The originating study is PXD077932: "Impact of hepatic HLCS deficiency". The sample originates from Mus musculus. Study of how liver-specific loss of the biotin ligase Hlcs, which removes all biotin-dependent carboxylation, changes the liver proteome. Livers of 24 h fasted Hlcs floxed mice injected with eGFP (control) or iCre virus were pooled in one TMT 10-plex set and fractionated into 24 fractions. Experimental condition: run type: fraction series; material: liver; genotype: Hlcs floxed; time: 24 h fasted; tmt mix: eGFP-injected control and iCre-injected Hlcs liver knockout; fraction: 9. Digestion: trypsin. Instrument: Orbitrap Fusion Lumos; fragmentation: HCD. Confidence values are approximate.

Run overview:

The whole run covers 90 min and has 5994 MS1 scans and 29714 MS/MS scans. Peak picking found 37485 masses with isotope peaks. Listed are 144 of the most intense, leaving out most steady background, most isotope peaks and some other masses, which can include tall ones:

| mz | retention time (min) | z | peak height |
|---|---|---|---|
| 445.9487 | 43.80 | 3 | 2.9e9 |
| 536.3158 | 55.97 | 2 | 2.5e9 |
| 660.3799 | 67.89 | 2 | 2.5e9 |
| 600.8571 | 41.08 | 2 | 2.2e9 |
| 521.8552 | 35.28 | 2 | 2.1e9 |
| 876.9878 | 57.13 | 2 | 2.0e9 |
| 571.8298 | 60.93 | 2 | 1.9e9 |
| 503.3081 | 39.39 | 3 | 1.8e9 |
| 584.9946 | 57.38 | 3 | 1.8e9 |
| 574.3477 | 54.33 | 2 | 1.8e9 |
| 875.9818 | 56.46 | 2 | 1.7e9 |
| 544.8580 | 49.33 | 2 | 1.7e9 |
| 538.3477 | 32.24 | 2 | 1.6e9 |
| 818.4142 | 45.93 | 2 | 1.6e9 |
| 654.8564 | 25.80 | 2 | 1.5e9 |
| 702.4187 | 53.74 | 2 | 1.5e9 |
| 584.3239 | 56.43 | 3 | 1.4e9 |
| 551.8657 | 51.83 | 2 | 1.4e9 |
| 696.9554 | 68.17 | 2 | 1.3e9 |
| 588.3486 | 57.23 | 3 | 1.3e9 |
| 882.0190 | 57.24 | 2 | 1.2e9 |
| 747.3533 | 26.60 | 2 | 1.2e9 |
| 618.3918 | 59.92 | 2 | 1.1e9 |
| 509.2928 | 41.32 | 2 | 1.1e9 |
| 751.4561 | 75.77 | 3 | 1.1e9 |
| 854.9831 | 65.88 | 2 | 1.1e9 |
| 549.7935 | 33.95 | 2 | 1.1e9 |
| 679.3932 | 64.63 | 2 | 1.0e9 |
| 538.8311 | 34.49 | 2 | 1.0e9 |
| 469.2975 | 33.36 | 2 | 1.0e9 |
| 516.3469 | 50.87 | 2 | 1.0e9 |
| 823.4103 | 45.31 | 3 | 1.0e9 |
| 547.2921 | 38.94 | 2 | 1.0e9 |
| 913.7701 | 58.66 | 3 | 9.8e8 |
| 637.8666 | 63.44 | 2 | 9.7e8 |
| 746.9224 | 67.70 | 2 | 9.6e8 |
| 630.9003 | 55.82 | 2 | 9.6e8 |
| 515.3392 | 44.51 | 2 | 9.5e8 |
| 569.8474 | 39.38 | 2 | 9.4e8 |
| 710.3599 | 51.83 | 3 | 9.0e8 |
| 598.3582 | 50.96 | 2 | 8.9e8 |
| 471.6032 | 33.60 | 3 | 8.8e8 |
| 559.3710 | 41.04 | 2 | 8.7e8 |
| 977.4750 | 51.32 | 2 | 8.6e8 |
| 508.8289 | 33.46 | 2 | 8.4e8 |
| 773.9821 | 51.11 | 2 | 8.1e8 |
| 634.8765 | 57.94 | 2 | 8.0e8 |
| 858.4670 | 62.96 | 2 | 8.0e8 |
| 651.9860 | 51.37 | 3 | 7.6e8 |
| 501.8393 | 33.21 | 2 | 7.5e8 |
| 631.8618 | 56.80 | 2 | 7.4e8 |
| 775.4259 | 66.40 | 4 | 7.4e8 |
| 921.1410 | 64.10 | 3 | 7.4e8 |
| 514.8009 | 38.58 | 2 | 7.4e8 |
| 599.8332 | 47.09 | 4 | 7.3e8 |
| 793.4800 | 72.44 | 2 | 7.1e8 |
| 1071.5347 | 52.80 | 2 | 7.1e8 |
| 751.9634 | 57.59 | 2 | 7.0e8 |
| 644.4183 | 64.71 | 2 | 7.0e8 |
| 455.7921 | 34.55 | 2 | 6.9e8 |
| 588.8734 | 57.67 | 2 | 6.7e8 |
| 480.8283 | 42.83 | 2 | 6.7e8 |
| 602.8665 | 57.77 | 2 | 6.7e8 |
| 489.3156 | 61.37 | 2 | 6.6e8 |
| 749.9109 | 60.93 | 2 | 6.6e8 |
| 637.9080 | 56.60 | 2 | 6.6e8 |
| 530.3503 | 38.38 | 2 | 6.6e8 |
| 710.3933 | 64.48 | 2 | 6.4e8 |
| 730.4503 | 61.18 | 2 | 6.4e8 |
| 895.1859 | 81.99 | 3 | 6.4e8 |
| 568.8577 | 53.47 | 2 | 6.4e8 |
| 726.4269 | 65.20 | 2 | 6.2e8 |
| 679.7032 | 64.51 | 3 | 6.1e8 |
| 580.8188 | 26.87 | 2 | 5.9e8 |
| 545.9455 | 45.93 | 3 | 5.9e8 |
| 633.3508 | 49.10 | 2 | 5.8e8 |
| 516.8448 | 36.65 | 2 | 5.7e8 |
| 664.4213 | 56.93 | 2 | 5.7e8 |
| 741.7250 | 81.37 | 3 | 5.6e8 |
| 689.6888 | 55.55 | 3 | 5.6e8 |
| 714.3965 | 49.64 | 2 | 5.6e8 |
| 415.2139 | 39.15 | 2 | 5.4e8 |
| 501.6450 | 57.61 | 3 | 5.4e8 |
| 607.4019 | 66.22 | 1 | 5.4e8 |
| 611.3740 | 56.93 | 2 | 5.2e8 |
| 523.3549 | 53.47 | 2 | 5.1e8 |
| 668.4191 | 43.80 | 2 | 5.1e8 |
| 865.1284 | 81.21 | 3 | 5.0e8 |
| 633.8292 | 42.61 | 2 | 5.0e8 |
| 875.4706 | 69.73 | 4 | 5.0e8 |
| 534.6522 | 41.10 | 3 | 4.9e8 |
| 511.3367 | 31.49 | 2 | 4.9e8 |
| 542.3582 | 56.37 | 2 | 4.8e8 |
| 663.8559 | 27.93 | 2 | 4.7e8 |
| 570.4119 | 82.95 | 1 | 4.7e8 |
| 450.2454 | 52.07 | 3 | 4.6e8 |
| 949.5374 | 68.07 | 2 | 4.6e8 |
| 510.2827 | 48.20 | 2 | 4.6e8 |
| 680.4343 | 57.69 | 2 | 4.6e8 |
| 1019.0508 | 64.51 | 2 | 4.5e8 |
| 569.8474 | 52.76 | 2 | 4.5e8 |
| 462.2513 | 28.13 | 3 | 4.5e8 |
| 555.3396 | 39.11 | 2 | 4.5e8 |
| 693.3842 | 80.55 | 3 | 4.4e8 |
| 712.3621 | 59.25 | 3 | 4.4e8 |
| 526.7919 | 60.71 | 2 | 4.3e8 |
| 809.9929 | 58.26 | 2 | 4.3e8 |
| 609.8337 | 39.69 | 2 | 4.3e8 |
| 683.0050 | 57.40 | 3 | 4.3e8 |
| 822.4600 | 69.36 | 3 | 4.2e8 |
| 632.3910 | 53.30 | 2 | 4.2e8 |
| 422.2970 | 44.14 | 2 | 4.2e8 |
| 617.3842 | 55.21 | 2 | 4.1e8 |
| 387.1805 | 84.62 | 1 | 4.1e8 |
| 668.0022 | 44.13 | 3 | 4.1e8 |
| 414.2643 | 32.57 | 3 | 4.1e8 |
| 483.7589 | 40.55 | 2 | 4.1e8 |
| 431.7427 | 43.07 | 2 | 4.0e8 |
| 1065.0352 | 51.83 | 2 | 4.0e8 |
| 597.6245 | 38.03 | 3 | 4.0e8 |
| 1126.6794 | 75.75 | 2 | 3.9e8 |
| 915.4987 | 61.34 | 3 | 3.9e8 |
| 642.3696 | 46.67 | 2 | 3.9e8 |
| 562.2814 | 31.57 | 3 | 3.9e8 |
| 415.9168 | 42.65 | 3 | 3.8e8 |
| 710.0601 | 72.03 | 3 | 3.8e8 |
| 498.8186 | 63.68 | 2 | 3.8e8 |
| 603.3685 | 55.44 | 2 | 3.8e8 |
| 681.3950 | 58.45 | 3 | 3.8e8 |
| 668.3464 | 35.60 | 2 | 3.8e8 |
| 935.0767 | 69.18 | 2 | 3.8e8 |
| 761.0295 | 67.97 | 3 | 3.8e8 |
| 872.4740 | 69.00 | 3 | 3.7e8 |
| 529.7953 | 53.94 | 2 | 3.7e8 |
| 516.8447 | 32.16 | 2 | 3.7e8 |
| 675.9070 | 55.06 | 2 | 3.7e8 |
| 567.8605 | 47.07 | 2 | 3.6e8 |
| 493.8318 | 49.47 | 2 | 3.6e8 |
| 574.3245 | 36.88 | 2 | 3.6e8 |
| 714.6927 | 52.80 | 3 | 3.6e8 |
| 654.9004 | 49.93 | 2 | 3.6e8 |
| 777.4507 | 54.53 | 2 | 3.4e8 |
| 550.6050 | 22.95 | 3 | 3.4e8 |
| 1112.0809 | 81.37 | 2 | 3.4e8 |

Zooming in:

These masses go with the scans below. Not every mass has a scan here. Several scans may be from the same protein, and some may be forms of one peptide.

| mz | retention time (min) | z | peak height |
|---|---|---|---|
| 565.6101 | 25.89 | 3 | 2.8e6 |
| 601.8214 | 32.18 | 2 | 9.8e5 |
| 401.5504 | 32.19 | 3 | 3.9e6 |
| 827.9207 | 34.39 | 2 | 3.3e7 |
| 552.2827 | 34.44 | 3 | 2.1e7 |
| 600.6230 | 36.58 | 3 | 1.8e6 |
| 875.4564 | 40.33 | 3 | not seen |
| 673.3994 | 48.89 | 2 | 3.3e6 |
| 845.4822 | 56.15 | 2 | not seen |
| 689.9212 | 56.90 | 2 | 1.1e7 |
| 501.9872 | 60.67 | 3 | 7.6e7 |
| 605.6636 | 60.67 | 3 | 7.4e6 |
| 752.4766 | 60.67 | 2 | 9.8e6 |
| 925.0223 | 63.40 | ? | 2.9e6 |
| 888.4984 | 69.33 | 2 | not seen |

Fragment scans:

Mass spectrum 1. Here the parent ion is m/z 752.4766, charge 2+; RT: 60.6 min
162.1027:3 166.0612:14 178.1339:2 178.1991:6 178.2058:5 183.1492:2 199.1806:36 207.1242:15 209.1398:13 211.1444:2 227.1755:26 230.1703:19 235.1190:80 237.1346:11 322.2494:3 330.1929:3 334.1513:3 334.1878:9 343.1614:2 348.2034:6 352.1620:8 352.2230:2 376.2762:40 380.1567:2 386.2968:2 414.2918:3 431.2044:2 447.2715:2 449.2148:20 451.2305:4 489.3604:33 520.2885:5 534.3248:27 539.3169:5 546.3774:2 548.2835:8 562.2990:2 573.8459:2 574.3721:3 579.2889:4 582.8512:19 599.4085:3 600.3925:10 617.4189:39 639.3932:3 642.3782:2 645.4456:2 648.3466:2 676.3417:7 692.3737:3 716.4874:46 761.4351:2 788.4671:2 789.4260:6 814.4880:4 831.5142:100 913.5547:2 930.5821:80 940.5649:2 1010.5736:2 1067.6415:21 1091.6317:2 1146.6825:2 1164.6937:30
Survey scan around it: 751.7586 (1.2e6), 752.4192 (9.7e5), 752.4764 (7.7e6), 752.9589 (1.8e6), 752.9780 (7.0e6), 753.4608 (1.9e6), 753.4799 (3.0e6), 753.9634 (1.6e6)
What it could be:
1) LILPHVDVQLK(tmt) - 0.99
Protein: Isocitrate dehydrogenase [NADP], mitochondrial (Idh2, P54071)
Peak labels: 183.1492 [int LP-CO]; 199.1806 [a2]; 207.1242 [int PH-CO]; 209.1398 [int HV-CO]; 211.1444 [int LP]; 227.1755 [b2]; 230.1703 [cleaved tag]; 235.1190 [int PH]; 237.1346 [int HV]; 322.2494 [b3-H2O]; 334.1878 [int PHV]; 343.1614 [int DVQ]; 348.2034 [int LPH]; 352.1620 [int HVD]; 376.2762 [y1]; 447.2715 [int LPHV]; 449.2148 [int PHVD]; 451.2305 [int HVDV]; 489.3604 [y2]; 534.3248 [y7(2+)]; 546.3774 [a5]; 548.2835 [int PHVDV]; 573.8459 [y8-H2O(2+)]; 574.3721 [b5]; 582.8512 [y8(2+)]; 599.4085 [y3-H2O]; 600.3925 [y3-NH3]; 617.4189 [y3]; 639.3932 [y9(2+)]; 676.3417 [int PHVDVQ]; 716.4874 [y4]; 788.4671 [b7]; 814.4880 [y5-NH3]; 831.5142 [y5]; 913.5547 [y6-NH3]; 930.5821 [y6]; 1067.6415 [y7]; 1146.6825 [y8-H2O]; 1164.6937 [y8]

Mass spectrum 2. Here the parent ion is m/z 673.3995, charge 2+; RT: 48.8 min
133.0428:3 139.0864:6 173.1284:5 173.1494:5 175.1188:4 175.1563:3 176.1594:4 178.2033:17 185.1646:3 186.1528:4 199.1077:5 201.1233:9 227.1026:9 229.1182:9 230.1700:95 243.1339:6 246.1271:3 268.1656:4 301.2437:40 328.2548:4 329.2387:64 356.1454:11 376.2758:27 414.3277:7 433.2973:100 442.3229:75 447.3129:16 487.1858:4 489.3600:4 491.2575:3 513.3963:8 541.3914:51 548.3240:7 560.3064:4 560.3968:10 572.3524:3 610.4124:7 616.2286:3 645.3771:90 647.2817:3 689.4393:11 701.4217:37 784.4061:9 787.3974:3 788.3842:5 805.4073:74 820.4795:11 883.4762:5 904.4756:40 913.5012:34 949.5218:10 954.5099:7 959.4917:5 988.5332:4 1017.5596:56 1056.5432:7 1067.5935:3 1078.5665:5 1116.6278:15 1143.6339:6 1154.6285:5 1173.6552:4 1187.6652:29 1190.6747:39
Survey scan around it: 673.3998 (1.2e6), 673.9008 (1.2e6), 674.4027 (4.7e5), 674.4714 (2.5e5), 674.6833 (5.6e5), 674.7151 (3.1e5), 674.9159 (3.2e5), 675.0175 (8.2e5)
What it could be:
1) (tmt)-VLVC(cam)PDGK(tmt) - 0.99
Protein: Isocitrate dehydrogenase [NADP], mitochondrial (Idh2, P54071)
Peak labels: 133.0428 [immonium C(cam)]; 230.1700 [cleaved tag]; 301.2437 [a1]; 329.2387 [b1]; 376.2758 [y1]; 414.3277 [a2]; 433.2973 [y2]; 442.3229 [b2]; 513.3963 [a3]; 541.3914 [b3]; 548.3240 [y3]; 645.3771 [y4]; 701.4217 [b4]; 787.3974 [y5-H2O]; 788.3842 [y5-NH3]; 805.4073 [y5]; 904.4756 [y6]; 913.5012 [b6]; 1017.5596 [y7]

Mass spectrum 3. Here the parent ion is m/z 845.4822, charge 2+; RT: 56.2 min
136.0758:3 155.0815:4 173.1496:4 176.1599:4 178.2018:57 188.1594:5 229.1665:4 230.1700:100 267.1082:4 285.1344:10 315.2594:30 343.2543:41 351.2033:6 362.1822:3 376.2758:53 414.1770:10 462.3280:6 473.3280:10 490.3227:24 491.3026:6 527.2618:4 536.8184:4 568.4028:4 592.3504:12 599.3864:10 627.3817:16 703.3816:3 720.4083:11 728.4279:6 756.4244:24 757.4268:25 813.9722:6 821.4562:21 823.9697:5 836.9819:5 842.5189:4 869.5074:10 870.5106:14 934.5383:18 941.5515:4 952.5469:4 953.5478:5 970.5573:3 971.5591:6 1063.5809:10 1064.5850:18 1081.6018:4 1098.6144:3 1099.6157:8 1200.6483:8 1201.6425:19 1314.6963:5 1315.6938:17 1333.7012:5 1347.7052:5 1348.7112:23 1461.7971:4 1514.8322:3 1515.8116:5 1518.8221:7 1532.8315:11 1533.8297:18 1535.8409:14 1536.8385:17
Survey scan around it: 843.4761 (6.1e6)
What it could be:
1) (tmt)-IFHELTQTDK(tmt) - 0.99
Protein: C-1-tetrahydrofolate synthase, cytoplasmic (Mthfd1, Q922D8)
Peak labels: 230.1700 [cleaved tag]; 267.1082 [int HE]; 285.1344 [int FH]; 315.2594 [a1]; 343.2543 [b1]; 376.2758 [y1]; 414.1770 [int FHE]; 462.3280 [a2]; 490.3227 [b2]; 491.3026 [y2]; 527.2618 [int FHEL]; 592.3504 [y3]; 599.3864 [a3]; 627.3817 [b3]; 703.3816 [y4-NH3]; 720.4083 [y4]; 728.4279 [a4]; 756.4244 [b4]; 821.4562 [y5]; 869.5074 [b5]; 934.5383 [y6]; 952.5469 [b6-H2O]; 970.5573 [b6]; 1063.5809 [y7]; 1098.6144 [b7]; 1200.6483 [y8]; 1314.6963 [b9]; 1347.7052 [y9]

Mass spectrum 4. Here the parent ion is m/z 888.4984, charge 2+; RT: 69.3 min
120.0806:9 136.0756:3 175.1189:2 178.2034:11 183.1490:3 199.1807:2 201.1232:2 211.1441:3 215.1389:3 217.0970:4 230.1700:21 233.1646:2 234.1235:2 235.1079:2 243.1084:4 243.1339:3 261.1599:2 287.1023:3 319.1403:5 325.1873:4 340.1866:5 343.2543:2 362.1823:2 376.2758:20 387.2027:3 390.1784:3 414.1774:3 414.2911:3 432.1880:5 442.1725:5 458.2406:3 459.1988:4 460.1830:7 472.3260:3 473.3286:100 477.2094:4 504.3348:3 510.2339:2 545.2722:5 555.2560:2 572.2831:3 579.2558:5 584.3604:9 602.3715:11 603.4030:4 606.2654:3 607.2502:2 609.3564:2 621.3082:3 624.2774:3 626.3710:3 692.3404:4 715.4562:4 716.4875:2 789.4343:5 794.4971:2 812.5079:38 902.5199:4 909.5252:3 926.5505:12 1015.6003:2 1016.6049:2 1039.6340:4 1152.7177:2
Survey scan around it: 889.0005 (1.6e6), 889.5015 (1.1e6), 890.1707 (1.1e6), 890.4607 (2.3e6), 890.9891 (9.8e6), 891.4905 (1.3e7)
What it could be:
1) FSAGNFLINPLEPK(tmt) - 0.99
Protein: SRSF protein kinase 1 (Srpk1, O70551)
Peak labels: 120.0806 [immonium F]; 183.1490 [int PL-CO]; 211.1441 [int PL]; 215.1389 [int LE-CO]; 217.0970 [b2-H2O]; 230.1700 [cleaved tag]; 233.1646 [int FL-CO]; 235.1079 [b2]; 243.1084 [int AGN]; 243.1339 [int LE]; 261.1599 [int FL]; 319.1403 [int GNF]; 325.1873 [int INP]; 340.1866 [int PLE]; 376.2758 [y1]; 390.1784 [int AGNF]; 459.1988 [b5-H2O]; 460.1830 [b5-NH3]; 473.3286 [y2]; 477.2094 [b5]; 584.3604 [y3-H2O]; 602.3715 [y3]; 606.2654 [b6-H2O]; 607.2502 [b6-NH3]; 624.2774 [b6]; 715.4562 [y4]; 794.4971 [y5-H2O]; 812.5079 [y5]; 909.5252 [y6-NH3]; 926.5505 [y6]; 1039.6340 [y7]; 1152.7177 [y8]

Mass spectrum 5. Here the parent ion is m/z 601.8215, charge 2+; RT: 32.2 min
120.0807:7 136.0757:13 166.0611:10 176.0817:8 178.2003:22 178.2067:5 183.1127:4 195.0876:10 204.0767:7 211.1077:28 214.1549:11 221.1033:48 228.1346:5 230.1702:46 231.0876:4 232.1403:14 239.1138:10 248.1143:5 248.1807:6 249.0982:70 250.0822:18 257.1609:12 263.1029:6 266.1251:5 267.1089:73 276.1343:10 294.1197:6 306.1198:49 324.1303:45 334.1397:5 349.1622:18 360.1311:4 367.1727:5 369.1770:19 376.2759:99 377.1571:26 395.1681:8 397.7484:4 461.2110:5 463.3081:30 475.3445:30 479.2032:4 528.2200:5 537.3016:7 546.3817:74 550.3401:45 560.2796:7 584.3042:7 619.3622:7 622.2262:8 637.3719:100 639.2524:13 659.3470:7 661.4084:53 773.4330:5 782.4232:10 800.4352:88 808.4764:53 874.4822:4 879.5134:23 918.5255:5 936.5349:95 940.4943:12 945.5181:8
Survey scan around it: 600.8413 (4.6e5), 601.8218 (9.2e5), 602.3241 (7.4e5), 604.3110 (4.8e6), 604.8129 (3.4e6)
What it could be:
1) EHGAFDAVK(tmt) - 0.99
Protein: C-1-tetrahydrofolate synthase, cytoplasmic (Mthfd1, Q922D8)
Peak labels: 120.0807 [immonium F]; 195.0876 [int HG]; 230.1702 [cleaved tag]; 239.1138 [a2]; 249.0982 [b2-H2O]; 263.1029 [int FD]; 266.1251 [int HGA]; 267.1089 [b2]; 276.1343 [int GAF]; 306.1198 [b3-H2O]; 324.1303 [b3]; 334.1397 [int AFD]; 367.1727 [a4]; 376.2759 [y1]; 377.1571 [b4-H2O]; 395.1681 [b4]; 475.3445 [y2]; 537.3016 [y8(2+)]; 546.3817 [y3]; 639.2524 [b6-H2O]; 661.4084 [y4]; 808.4764 [y5]; 879.5134 [y6]; 918.5255 [y7-H2O]; 936.5349 [y7]

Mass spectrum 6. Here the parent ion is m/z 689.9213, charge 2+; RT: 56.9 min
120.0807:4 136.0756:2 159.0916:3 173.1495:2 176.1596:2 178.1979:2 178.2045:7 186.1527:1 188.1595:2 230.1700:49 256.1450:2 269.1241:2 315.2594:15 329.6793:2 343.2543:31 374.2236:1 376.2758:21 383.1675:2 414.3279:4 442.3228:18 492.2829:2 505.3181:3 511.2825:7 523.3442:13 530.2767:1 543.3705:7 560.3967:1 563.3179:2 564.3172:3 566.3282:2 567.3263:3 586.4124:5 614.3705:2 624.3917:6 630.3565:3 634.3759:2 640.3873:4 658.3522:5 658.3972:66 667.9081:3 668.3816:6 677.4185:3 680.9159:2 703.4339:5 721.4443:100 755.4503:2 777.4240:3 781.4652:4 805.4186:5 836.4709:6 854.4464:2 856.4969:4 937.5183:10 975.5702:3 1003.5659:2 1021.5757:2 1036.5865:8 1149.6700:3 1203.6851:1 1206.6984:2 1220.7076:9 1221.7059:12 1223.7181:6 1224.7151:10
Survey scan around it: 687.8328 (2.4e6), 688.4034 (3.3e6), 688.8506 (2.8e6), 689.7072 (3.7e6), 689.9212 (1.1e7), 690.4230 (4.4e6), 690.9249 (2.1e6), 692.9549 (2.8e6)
What it could be:
1) (tmt)-LVTDPTFK(tmt) - 0.90
Peak labels: 120.0807 [immonium F]; 230.1700 [cleaved tag]; 315.2594 [a1]; 343.2543 [b1]; 376.2758 [y1]; 414.3279 [a2]; 442.3228 [b2]; 523.3442 [y2]; 543.3705 [b3]; 624.3917 [y3]; 640.3873 [b4-H2O]; 658.3972 [b4]; 680.9159 [precursor-H2O(2+)]; 703.4339 [y4-H2O]; 721.4443 [y4]; 755.4503 [b5]; 836.4709 [y5]; 856.4969 [b6]; 937.5183 [y6]; 975.5702 [a7]; 1003.5659 [b7]; 1036.5865 [y7]

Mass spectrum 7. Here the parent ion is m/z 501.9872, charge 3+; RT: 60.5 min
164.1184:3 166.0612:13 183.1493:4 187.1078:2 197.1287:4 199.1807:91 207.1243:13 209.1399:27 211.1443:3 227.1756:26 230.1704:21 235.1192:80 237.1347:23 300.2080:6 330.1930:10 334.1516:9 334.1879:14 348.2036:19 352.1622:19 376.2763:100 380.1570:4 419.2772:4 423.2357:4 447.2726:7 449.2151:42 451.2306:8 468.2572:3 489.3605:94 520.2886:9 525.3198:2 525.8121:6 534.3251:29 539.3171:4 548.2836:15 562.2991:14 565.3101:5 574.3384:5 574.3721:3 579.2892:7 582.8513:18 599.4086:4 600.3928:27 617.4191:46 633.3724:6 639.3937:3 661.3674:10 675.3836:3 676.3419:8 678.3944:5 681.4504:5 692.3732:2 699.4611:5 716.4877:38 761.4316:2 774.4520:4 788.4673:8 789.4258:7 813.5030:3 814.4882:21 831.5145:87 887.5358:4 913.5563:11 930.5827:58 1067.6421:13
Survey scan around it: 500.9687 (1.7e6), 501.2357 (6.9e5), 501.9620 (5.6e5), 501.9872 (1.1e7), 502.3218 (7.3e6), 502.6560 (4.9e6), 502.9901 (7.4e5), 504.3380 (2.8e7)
The same neutral mass as scan 1, at another charge and at about the same time. Shared peaks include scan 1's y3, y4, y5, y6, y7, y7(2+), y8(2+) and y9(2+).
What it could be:
1) LILPHVDVQLK(tmt) - 0.99
Protein: Isocitrate dehydrogenase [NADP], mitochondrial (Idh2, P54071)
Peak labels: 183.1493 [int LP-CO]; 199.1807 [a2]; 207.1243 [int PH-CO]; 209.1399 [int HV-CO]; 211.1443 [int LP]; 227.1756 [b2]; 230.1704 [cleaved tag]; 235.1192 [int PH]; 237.1347 [int HV]; 334.1879 [int PHV]; 348.2036 [int LPH]; 352.1622 [int HVD]; 376.2763 [y1]; 447.2726 [int LPHV]; 449.2151 [int PHVD]; 451.2306 [int HVDV]; 489.3605 [y2]; 525.3198 [y7-H2O(2+)]; 525.8121 [y7-NH3(2+)]; 534.3251 [y7(2+)]; 548.2836 [int PHVDV]; 574.3384 [y8-NH3(2+)]; 574.3721 [b5]; 582.8513 [y8(2+)]; 599.4086 [y3-H2O]; 600.3928 [y3-NH3]; 617.4191 [y3]; 639.3937 [y9(2+)]; 676.3419 [int PHVDVQ]; 699.4611 [y4-NH3]; 716.4877 [y4]; 788.4673 [b7]; 813.5030 [y5-H2O]; 814.4882 [y5-NH3]; 831.5145 [y5]; 887.5358 [b8]; 913.5563 [y6-NH3]; 930.5827 [y6]; 1067.6421 [y7]

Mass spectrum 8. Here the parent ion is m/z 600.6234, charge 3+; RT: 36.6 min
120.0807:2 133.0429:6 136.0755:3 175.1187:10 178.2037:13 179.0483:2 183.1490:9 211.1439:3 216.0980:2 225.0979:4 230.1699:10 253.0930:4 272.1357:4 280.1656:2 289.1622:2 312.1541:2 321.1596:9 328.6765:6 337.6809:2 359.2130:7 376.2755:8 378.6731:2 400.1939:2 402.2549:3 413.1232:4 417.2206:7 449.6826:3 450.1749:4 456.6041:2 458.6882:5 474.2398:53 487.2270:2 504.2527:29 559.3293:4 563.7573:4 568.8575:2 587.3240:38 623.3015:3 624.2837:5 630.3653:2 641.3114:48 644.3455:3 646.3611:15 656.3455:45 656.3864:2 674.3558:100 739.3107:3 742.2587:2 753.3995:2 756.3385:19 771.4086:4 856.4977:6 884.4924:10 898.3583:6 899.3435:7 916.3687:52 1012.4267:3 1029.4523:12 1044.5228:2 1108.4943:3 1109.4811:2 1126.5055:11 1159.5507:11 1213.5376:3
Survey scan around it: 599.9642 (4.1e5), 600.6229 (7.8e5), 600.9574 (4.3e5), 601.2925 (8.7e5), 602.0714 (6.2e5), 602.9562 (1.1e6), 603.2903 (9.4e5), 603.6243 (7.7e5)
What it could be:
1) (tmt)-EDLSPIC(cam)DHSQNR - 0.99
Protein: Tyrosine-protein phosphatase non-receptor type 2 (Ptpn2, Q06180)
Peak labels: 133.0429 [immonium C(cam)]; 175.1187 [y1]; 183.1490 [int PI-CO]; 211.1439 [int PI]; 216.0980 [int SQ]; 225.0979 [int HS]; 230.1699 [cleaved tag]; 253.0930 [int DH]; 272.1357 [y2-NH3]; 289.1622 [y2]; 312.1541 [y5-H2O(2+)]; 321.1596 [y5(2+)]; 359.2130 [b1]; 378.6731 [y6(2+)]; 400.1939 [y3-NH3]; 413.1232 [int C(cam)DH]; 417.2206 [y3]; 449.6826 [y7-H2O(2+)]; 450.1749 [y7-NH3(2+)]; 458.6882 [y7(2+)]; 474.2398 [b2]; 487.2270 [y4-NH3]; 504.2527 [y4]; 559.3293 [a3]; 563.7573 [y9(2+)]; 587.3240 [b3]; 623.3015 [y5-H2O]; 624.2837 [y5-NH3]; 641.3114 [y5]; 646.3611 [a4]; 656.3455 [b4-H2O]; 674.3558 [b4]; 739.3107 [y6-NH3]; 753.3995 [b5-H2O]; 756.3385 [y6]; 771.4086 [b5]; 856.4977 [a6]; 884.4924 [b6]; 898.3583 [y7-H2O]; 899.3435 [y7-NH3]; 916.3687 [y7]; 1012.4267 [y8-NH3]; 1029.4523 [y8]; 1044.5228 [b7]; 1108.4943 [y9-H2O]; 1109.4811 [y9-NH3]; 1126.5055 [y9]; 1159.5507 [b8]; 1213.5376 [y10]

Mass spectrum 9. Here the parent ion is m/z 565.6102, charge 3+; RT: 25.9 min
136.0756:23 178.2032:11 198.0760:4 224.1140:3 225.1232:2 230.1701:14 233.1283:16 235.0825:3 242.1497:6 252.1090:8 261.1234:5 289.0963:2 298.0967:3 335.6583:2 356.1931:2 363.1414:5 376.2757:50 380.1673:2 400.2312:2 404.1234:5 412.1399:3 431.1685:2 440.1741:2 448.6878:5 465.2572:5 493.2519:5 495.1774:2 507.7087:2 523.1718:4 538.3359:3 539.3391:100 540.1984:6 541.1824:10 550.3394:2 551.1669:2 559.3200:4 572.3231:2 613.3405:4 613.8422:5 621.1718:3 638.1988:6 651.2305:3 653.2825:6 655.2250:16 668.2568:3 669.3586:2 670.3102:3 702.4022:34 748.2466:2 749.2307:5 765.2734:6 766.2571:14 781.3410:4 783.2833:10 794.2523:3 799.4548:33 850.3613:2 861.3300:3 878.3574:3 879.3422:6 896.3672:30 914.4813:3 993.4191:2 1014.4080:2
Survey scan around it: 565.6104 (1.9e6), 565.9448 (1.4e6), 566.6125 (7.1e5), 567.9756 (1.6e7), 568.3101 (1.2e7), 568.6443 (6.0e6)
What it could be:
1) IQNHC(cam)QDPYYK(tmt) - 0.99
Protein: Complement C1r subcomponent-like protein (C1rl, Q3UZ09)
Peak labels: 136.0756 [immonium Y]; 224.1140 [int NH-CO]; 225.1232 [b2-NH3]; 230.1701 [cleaved tag]; 233.1283 [int PY-CO]; 242.1497 [b2]; 252.1090 [int NH]; 261.1234 [int PY]; 289.0963 [int C(cam)Q]; 298.0967 [int HC(cam)]; 356.1931 [b3]; 376.2757 [y1]; 380.1673 [int QNH]; 400.2312 [y4(2+)]; 404.1234 [int C(cam)QD]; 412.1399 [int NHC(cam)]; 440.1741 [b7-NH3(2+)]; 448.6878 [b7(2+)]; 465.2572 [a4]; 493.2519 [b4]; 539.3391 [y2]; 540.1984 [int QNHC(cam)]; 541.1824 [int HC(cam)QD]; 653.2825 [b5]; 702.4022 [y3]; 781.3410 [b6]; 799.4548 [y4]; 878.3574 [b7-H2O]; 879.3422 [b7-NH3]; 896.3672 [b7]; 914.4813 [y5]; 993.4191 [b8]

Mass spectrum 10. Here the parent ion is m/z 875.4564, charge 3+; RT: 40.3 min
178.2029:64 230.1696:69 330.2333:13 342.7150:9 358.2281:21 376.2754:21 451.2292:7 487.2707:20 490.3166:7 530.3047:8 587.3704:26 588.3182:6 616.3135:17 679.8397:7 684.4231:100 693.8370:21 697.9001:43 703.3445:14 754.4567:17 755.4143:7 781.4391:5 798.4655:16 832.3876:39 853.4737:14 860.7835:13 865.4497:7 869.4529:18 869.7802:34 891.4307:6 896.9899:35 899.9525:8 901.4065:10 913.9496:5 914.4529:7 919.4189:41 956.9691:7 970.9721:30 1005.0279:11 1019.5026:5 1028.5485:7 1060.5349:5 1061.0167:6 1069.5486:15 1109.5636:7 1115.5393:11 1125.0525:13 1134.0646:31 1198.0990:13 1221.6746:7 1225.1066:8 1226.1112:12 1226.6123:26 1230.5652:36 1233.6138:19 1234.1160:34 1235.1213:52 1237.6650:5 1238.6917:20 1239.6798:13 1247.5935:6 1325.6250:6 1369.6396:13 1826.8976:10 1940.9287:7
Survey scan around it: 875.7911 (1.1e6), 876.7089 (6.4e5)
What it could be:
1) (tmt)-QEESESPVDRPLTENPPNK(tmt) - 0.99
Protein: SRSF protein kinase 1 (Srpk1, O70551)
Peak labels: 230.1696 [cleaved tag]; 330.2333 [a1]; 342.7150 [y4(2+)]; 358.2281 [b1]; 376.2754 [y1]; 487.2707 [b2]; 490.3166 [y2]; 587.3704 [y3]; 588.3182 [a3]; 616.3135 [b3]; 684.4231 [y4]; 693.8370 [b10(2+)]; 697.9001 [y10(2+)]; 703.3445 [b4]; 755.4143 [y11(2+)]; 781.4391 [y5-NH3]; 798.4655 [y5]; 832.3876 [b5]; 853.4737 [y13(2+)]; 869.4529 [precursor-H2O(3+)]; 869.7802 [precursor-NH3(3+)]; 896.9899 [y14(2+)]; 901.4065 [b6-H2O]; 913.9496 [b14(2+)]; 914.4529 [b14(2+) 13C]; 919.4189 [b6]; 970.9721 [b15(2+)]; 1005.0279 [y16(2+)]; 1019.5026 [b16(2+)]; 1028.5485 [y7]; 1060.5349 [y17-H2O(2+)]; 1069.5486 [y17(2+)]; 1115.5393 [b8]; 1125.0525 [b18(2+)]; 1134.0646 [y18(2+)]; 1221.6746 [y9-NH3]; 1230.5652 [b9]; 1238.6917 [y9]; 1369.6396 [b10-NH3]; 1826.8976 [b14]; 1940.9287 [b15]

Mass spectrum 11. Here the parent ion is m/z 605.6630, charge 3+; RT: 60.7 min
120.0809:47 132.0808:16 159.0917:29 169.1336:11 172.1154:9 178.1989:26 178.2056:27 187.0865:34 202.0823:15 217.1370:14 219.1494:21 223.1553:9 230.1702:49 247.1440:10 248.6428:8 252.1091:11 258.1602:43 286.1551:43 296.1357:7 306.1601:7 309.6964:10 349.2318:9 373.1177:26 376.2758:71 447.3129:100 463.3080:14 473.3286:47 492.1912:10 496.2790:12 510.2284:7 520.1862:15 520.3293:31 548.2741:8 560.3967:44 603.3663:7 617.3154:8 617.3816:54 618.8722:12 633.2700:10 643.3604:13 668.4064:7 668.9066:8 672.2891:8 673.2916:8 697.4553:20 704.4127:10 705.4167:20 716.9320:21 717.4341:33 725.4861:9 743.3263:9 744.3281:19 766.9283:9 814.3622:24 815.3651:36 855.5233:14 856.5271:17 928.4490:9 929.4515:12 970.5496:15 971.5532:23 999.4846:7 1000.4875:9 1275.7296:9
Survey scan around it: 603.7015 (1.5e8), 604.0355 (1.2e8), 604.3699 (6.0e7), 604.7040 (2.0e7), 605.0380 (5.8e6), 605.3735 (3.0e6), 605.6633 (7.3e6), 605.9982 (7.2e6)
What it could be:
1) HNAWYAALALSPGSK(tmt) - 0.99
Protein: Probable D-lactate dehydrogenase, mitochondrial (Ldhd, Q7TNG8)
Peak labels: 159.0917 [immonium W]; 223.1553 [y2-H2O(2+)]; 230.1702 [cleaved tag]; 252.1091 [b2]; 376.2758 [y1]; 463.3080 [y2]; 520.3293 [y3]; 617.3816 [y4]; 672.2891 [b5]; 704.4127 [y5]; 743.3263 [b6]; 814.3622 [b7]

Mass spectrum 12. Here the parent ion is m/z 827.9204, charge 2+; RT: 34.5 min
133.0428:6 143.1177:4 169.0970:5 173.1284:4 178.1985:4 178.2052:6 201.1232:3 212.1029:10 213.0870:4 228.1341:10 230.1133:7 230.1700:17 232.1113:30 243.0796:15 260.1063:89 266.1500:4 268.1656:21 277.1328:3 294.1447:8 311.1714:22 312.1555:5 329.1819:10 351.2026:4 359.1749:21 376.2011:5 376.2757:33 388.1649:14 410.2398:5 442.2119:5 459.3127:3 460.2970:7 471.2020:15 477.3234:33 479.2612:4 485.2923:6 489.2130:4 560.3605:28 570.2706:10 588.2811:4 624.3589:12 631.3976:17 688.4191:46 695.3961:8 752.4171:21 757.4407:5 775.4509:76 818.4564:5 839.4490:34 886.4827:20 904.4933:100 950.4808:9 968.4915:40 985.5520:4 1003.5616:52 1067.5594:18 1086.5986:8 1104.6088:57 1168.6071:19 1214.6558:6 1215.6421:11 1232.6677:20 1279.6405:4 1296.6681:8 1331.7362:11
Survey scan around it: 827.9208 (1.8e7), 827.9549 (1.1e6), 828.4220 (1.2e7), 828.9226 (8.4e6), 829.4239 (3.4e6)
What it could be:
1) VC(cam)VQTVESGAM(ox)TK(tmt) - 0.99
Protein: Isocitrate dehydrogenase [NADP], mitochondrial (Idh2, P54071)
Peak labels: 133.0428 [immonium C(cam)]; 230.1700 [cleaved tag]; 232.1113 [a2]; 260.1063 [b2]; 311.1714 [int VQT-H2O]; 329.1819 [int VQT]; 359.1749 [b3]; 376.2757 [y1]; 388.1649 [int C(cam)VQ]; 459.3127 [y2-H2O]; 460.2970 [y2-NH3]; 477.3234 [y2]; 489.2130 [int C(cam)VQT]; 560.3605 [y3-CH4SO]; 570.2706 [b5-H2O]; 588.2811 [b5]; 624.3589 [y3]; 631.3976 [y4-CH4SO]; 688.4191 [y5-CH4SO]; 695.3961 [y4]; 752.4171 [y5]; 775.4509 [y6-CH4SO]; 839.4490 [y6]; 904.4933 [y7-CH4SO]; 950.4808 [y7-H2O]; 968.4915 [y7]; 1003.5616 [y8-CH4SO]; 1067.5594 [y8]; 1104.6088 [y9-CH4SO]; 1168.6071 [y9]; 1232.6677 [y10-CH4SO]; 1279.6405 [y10-NH3]; 1296.6681 [y10]; 1331.7362 [y11-CH4SO]

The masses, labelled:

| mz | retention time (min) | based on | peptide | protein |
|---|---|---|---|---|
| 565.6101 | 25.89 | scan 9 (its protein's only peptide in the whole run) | IQNHC(cam)QDPYYK(tmt) | C1rl (rests on one peptide) |
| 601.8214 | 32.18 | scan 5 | EHGAFDAVK(tmt) | Mthfd1 |
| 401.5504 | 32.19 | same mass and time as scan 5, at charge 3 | EHGAFDAVK(tmt) | Mthfd1 |
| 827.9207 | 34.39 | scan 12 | VC(cam)VQTVESGAM(ox)TK(tmt) | Idh2 |
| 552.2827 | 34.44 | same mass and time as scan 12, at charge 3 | VC(cam)VQTVESGAM(ox)TK(tmt) | Idh2 |
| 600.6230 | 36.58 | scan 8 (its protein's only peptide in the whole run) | (tmt)-EDLSPIC(cam)DHSQNR | Ptpn2 (rests on one peptide) |
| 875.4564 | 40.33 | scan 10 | (tmt)-QEESESPVDRPLTENPPNK(tmt) | Srpk1 |
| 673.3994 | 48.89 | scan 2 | (tmt)-VLVC(cam)PDGK(tmt) | Idh2 |
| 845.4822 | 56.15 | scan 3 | (tmt)-IFHELTQTDK(tmt) | Mthfd1 |
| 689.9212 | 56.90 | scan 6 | (tmt)-LVTDPTFK(tmt) | - |
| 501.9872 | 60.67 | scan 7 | LILPHVDVQLK(tmt) | Idh2 |
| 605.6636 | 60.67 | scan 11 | HNAWYAALALSPGSK(tmt) | Ldhd |
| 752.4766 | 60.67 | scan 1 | LILPHVDVQLK(tmt) | Idh2 |
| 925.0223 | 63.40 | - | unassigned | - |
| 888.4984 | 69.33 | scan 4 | FSAGNFLINPLEPK(tmt) | Srpk1 |

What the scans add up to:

- Scans 1, 2, 7 and 12: 3 peptides of Isocitrate dehydrogenase [NADP], mitochondrial (Idh2, P54071). These scans cover residues 70-80, 333-340 and 401-413 of its 452 residues.
- Scans 3 and 5: 2 peptides of C-1-tetrahydrofolate synthase, cytoplasmic (Mthfd1, Q922D8). These scans cover residues 464-473 and 776-784 of its 935 residues.
- Scans 4 and 10: 2 peptides of SRSF protein kinase 1 (Srpk1, O70551). These scans cover residues 306-324 and 466-479 of its 648 residues.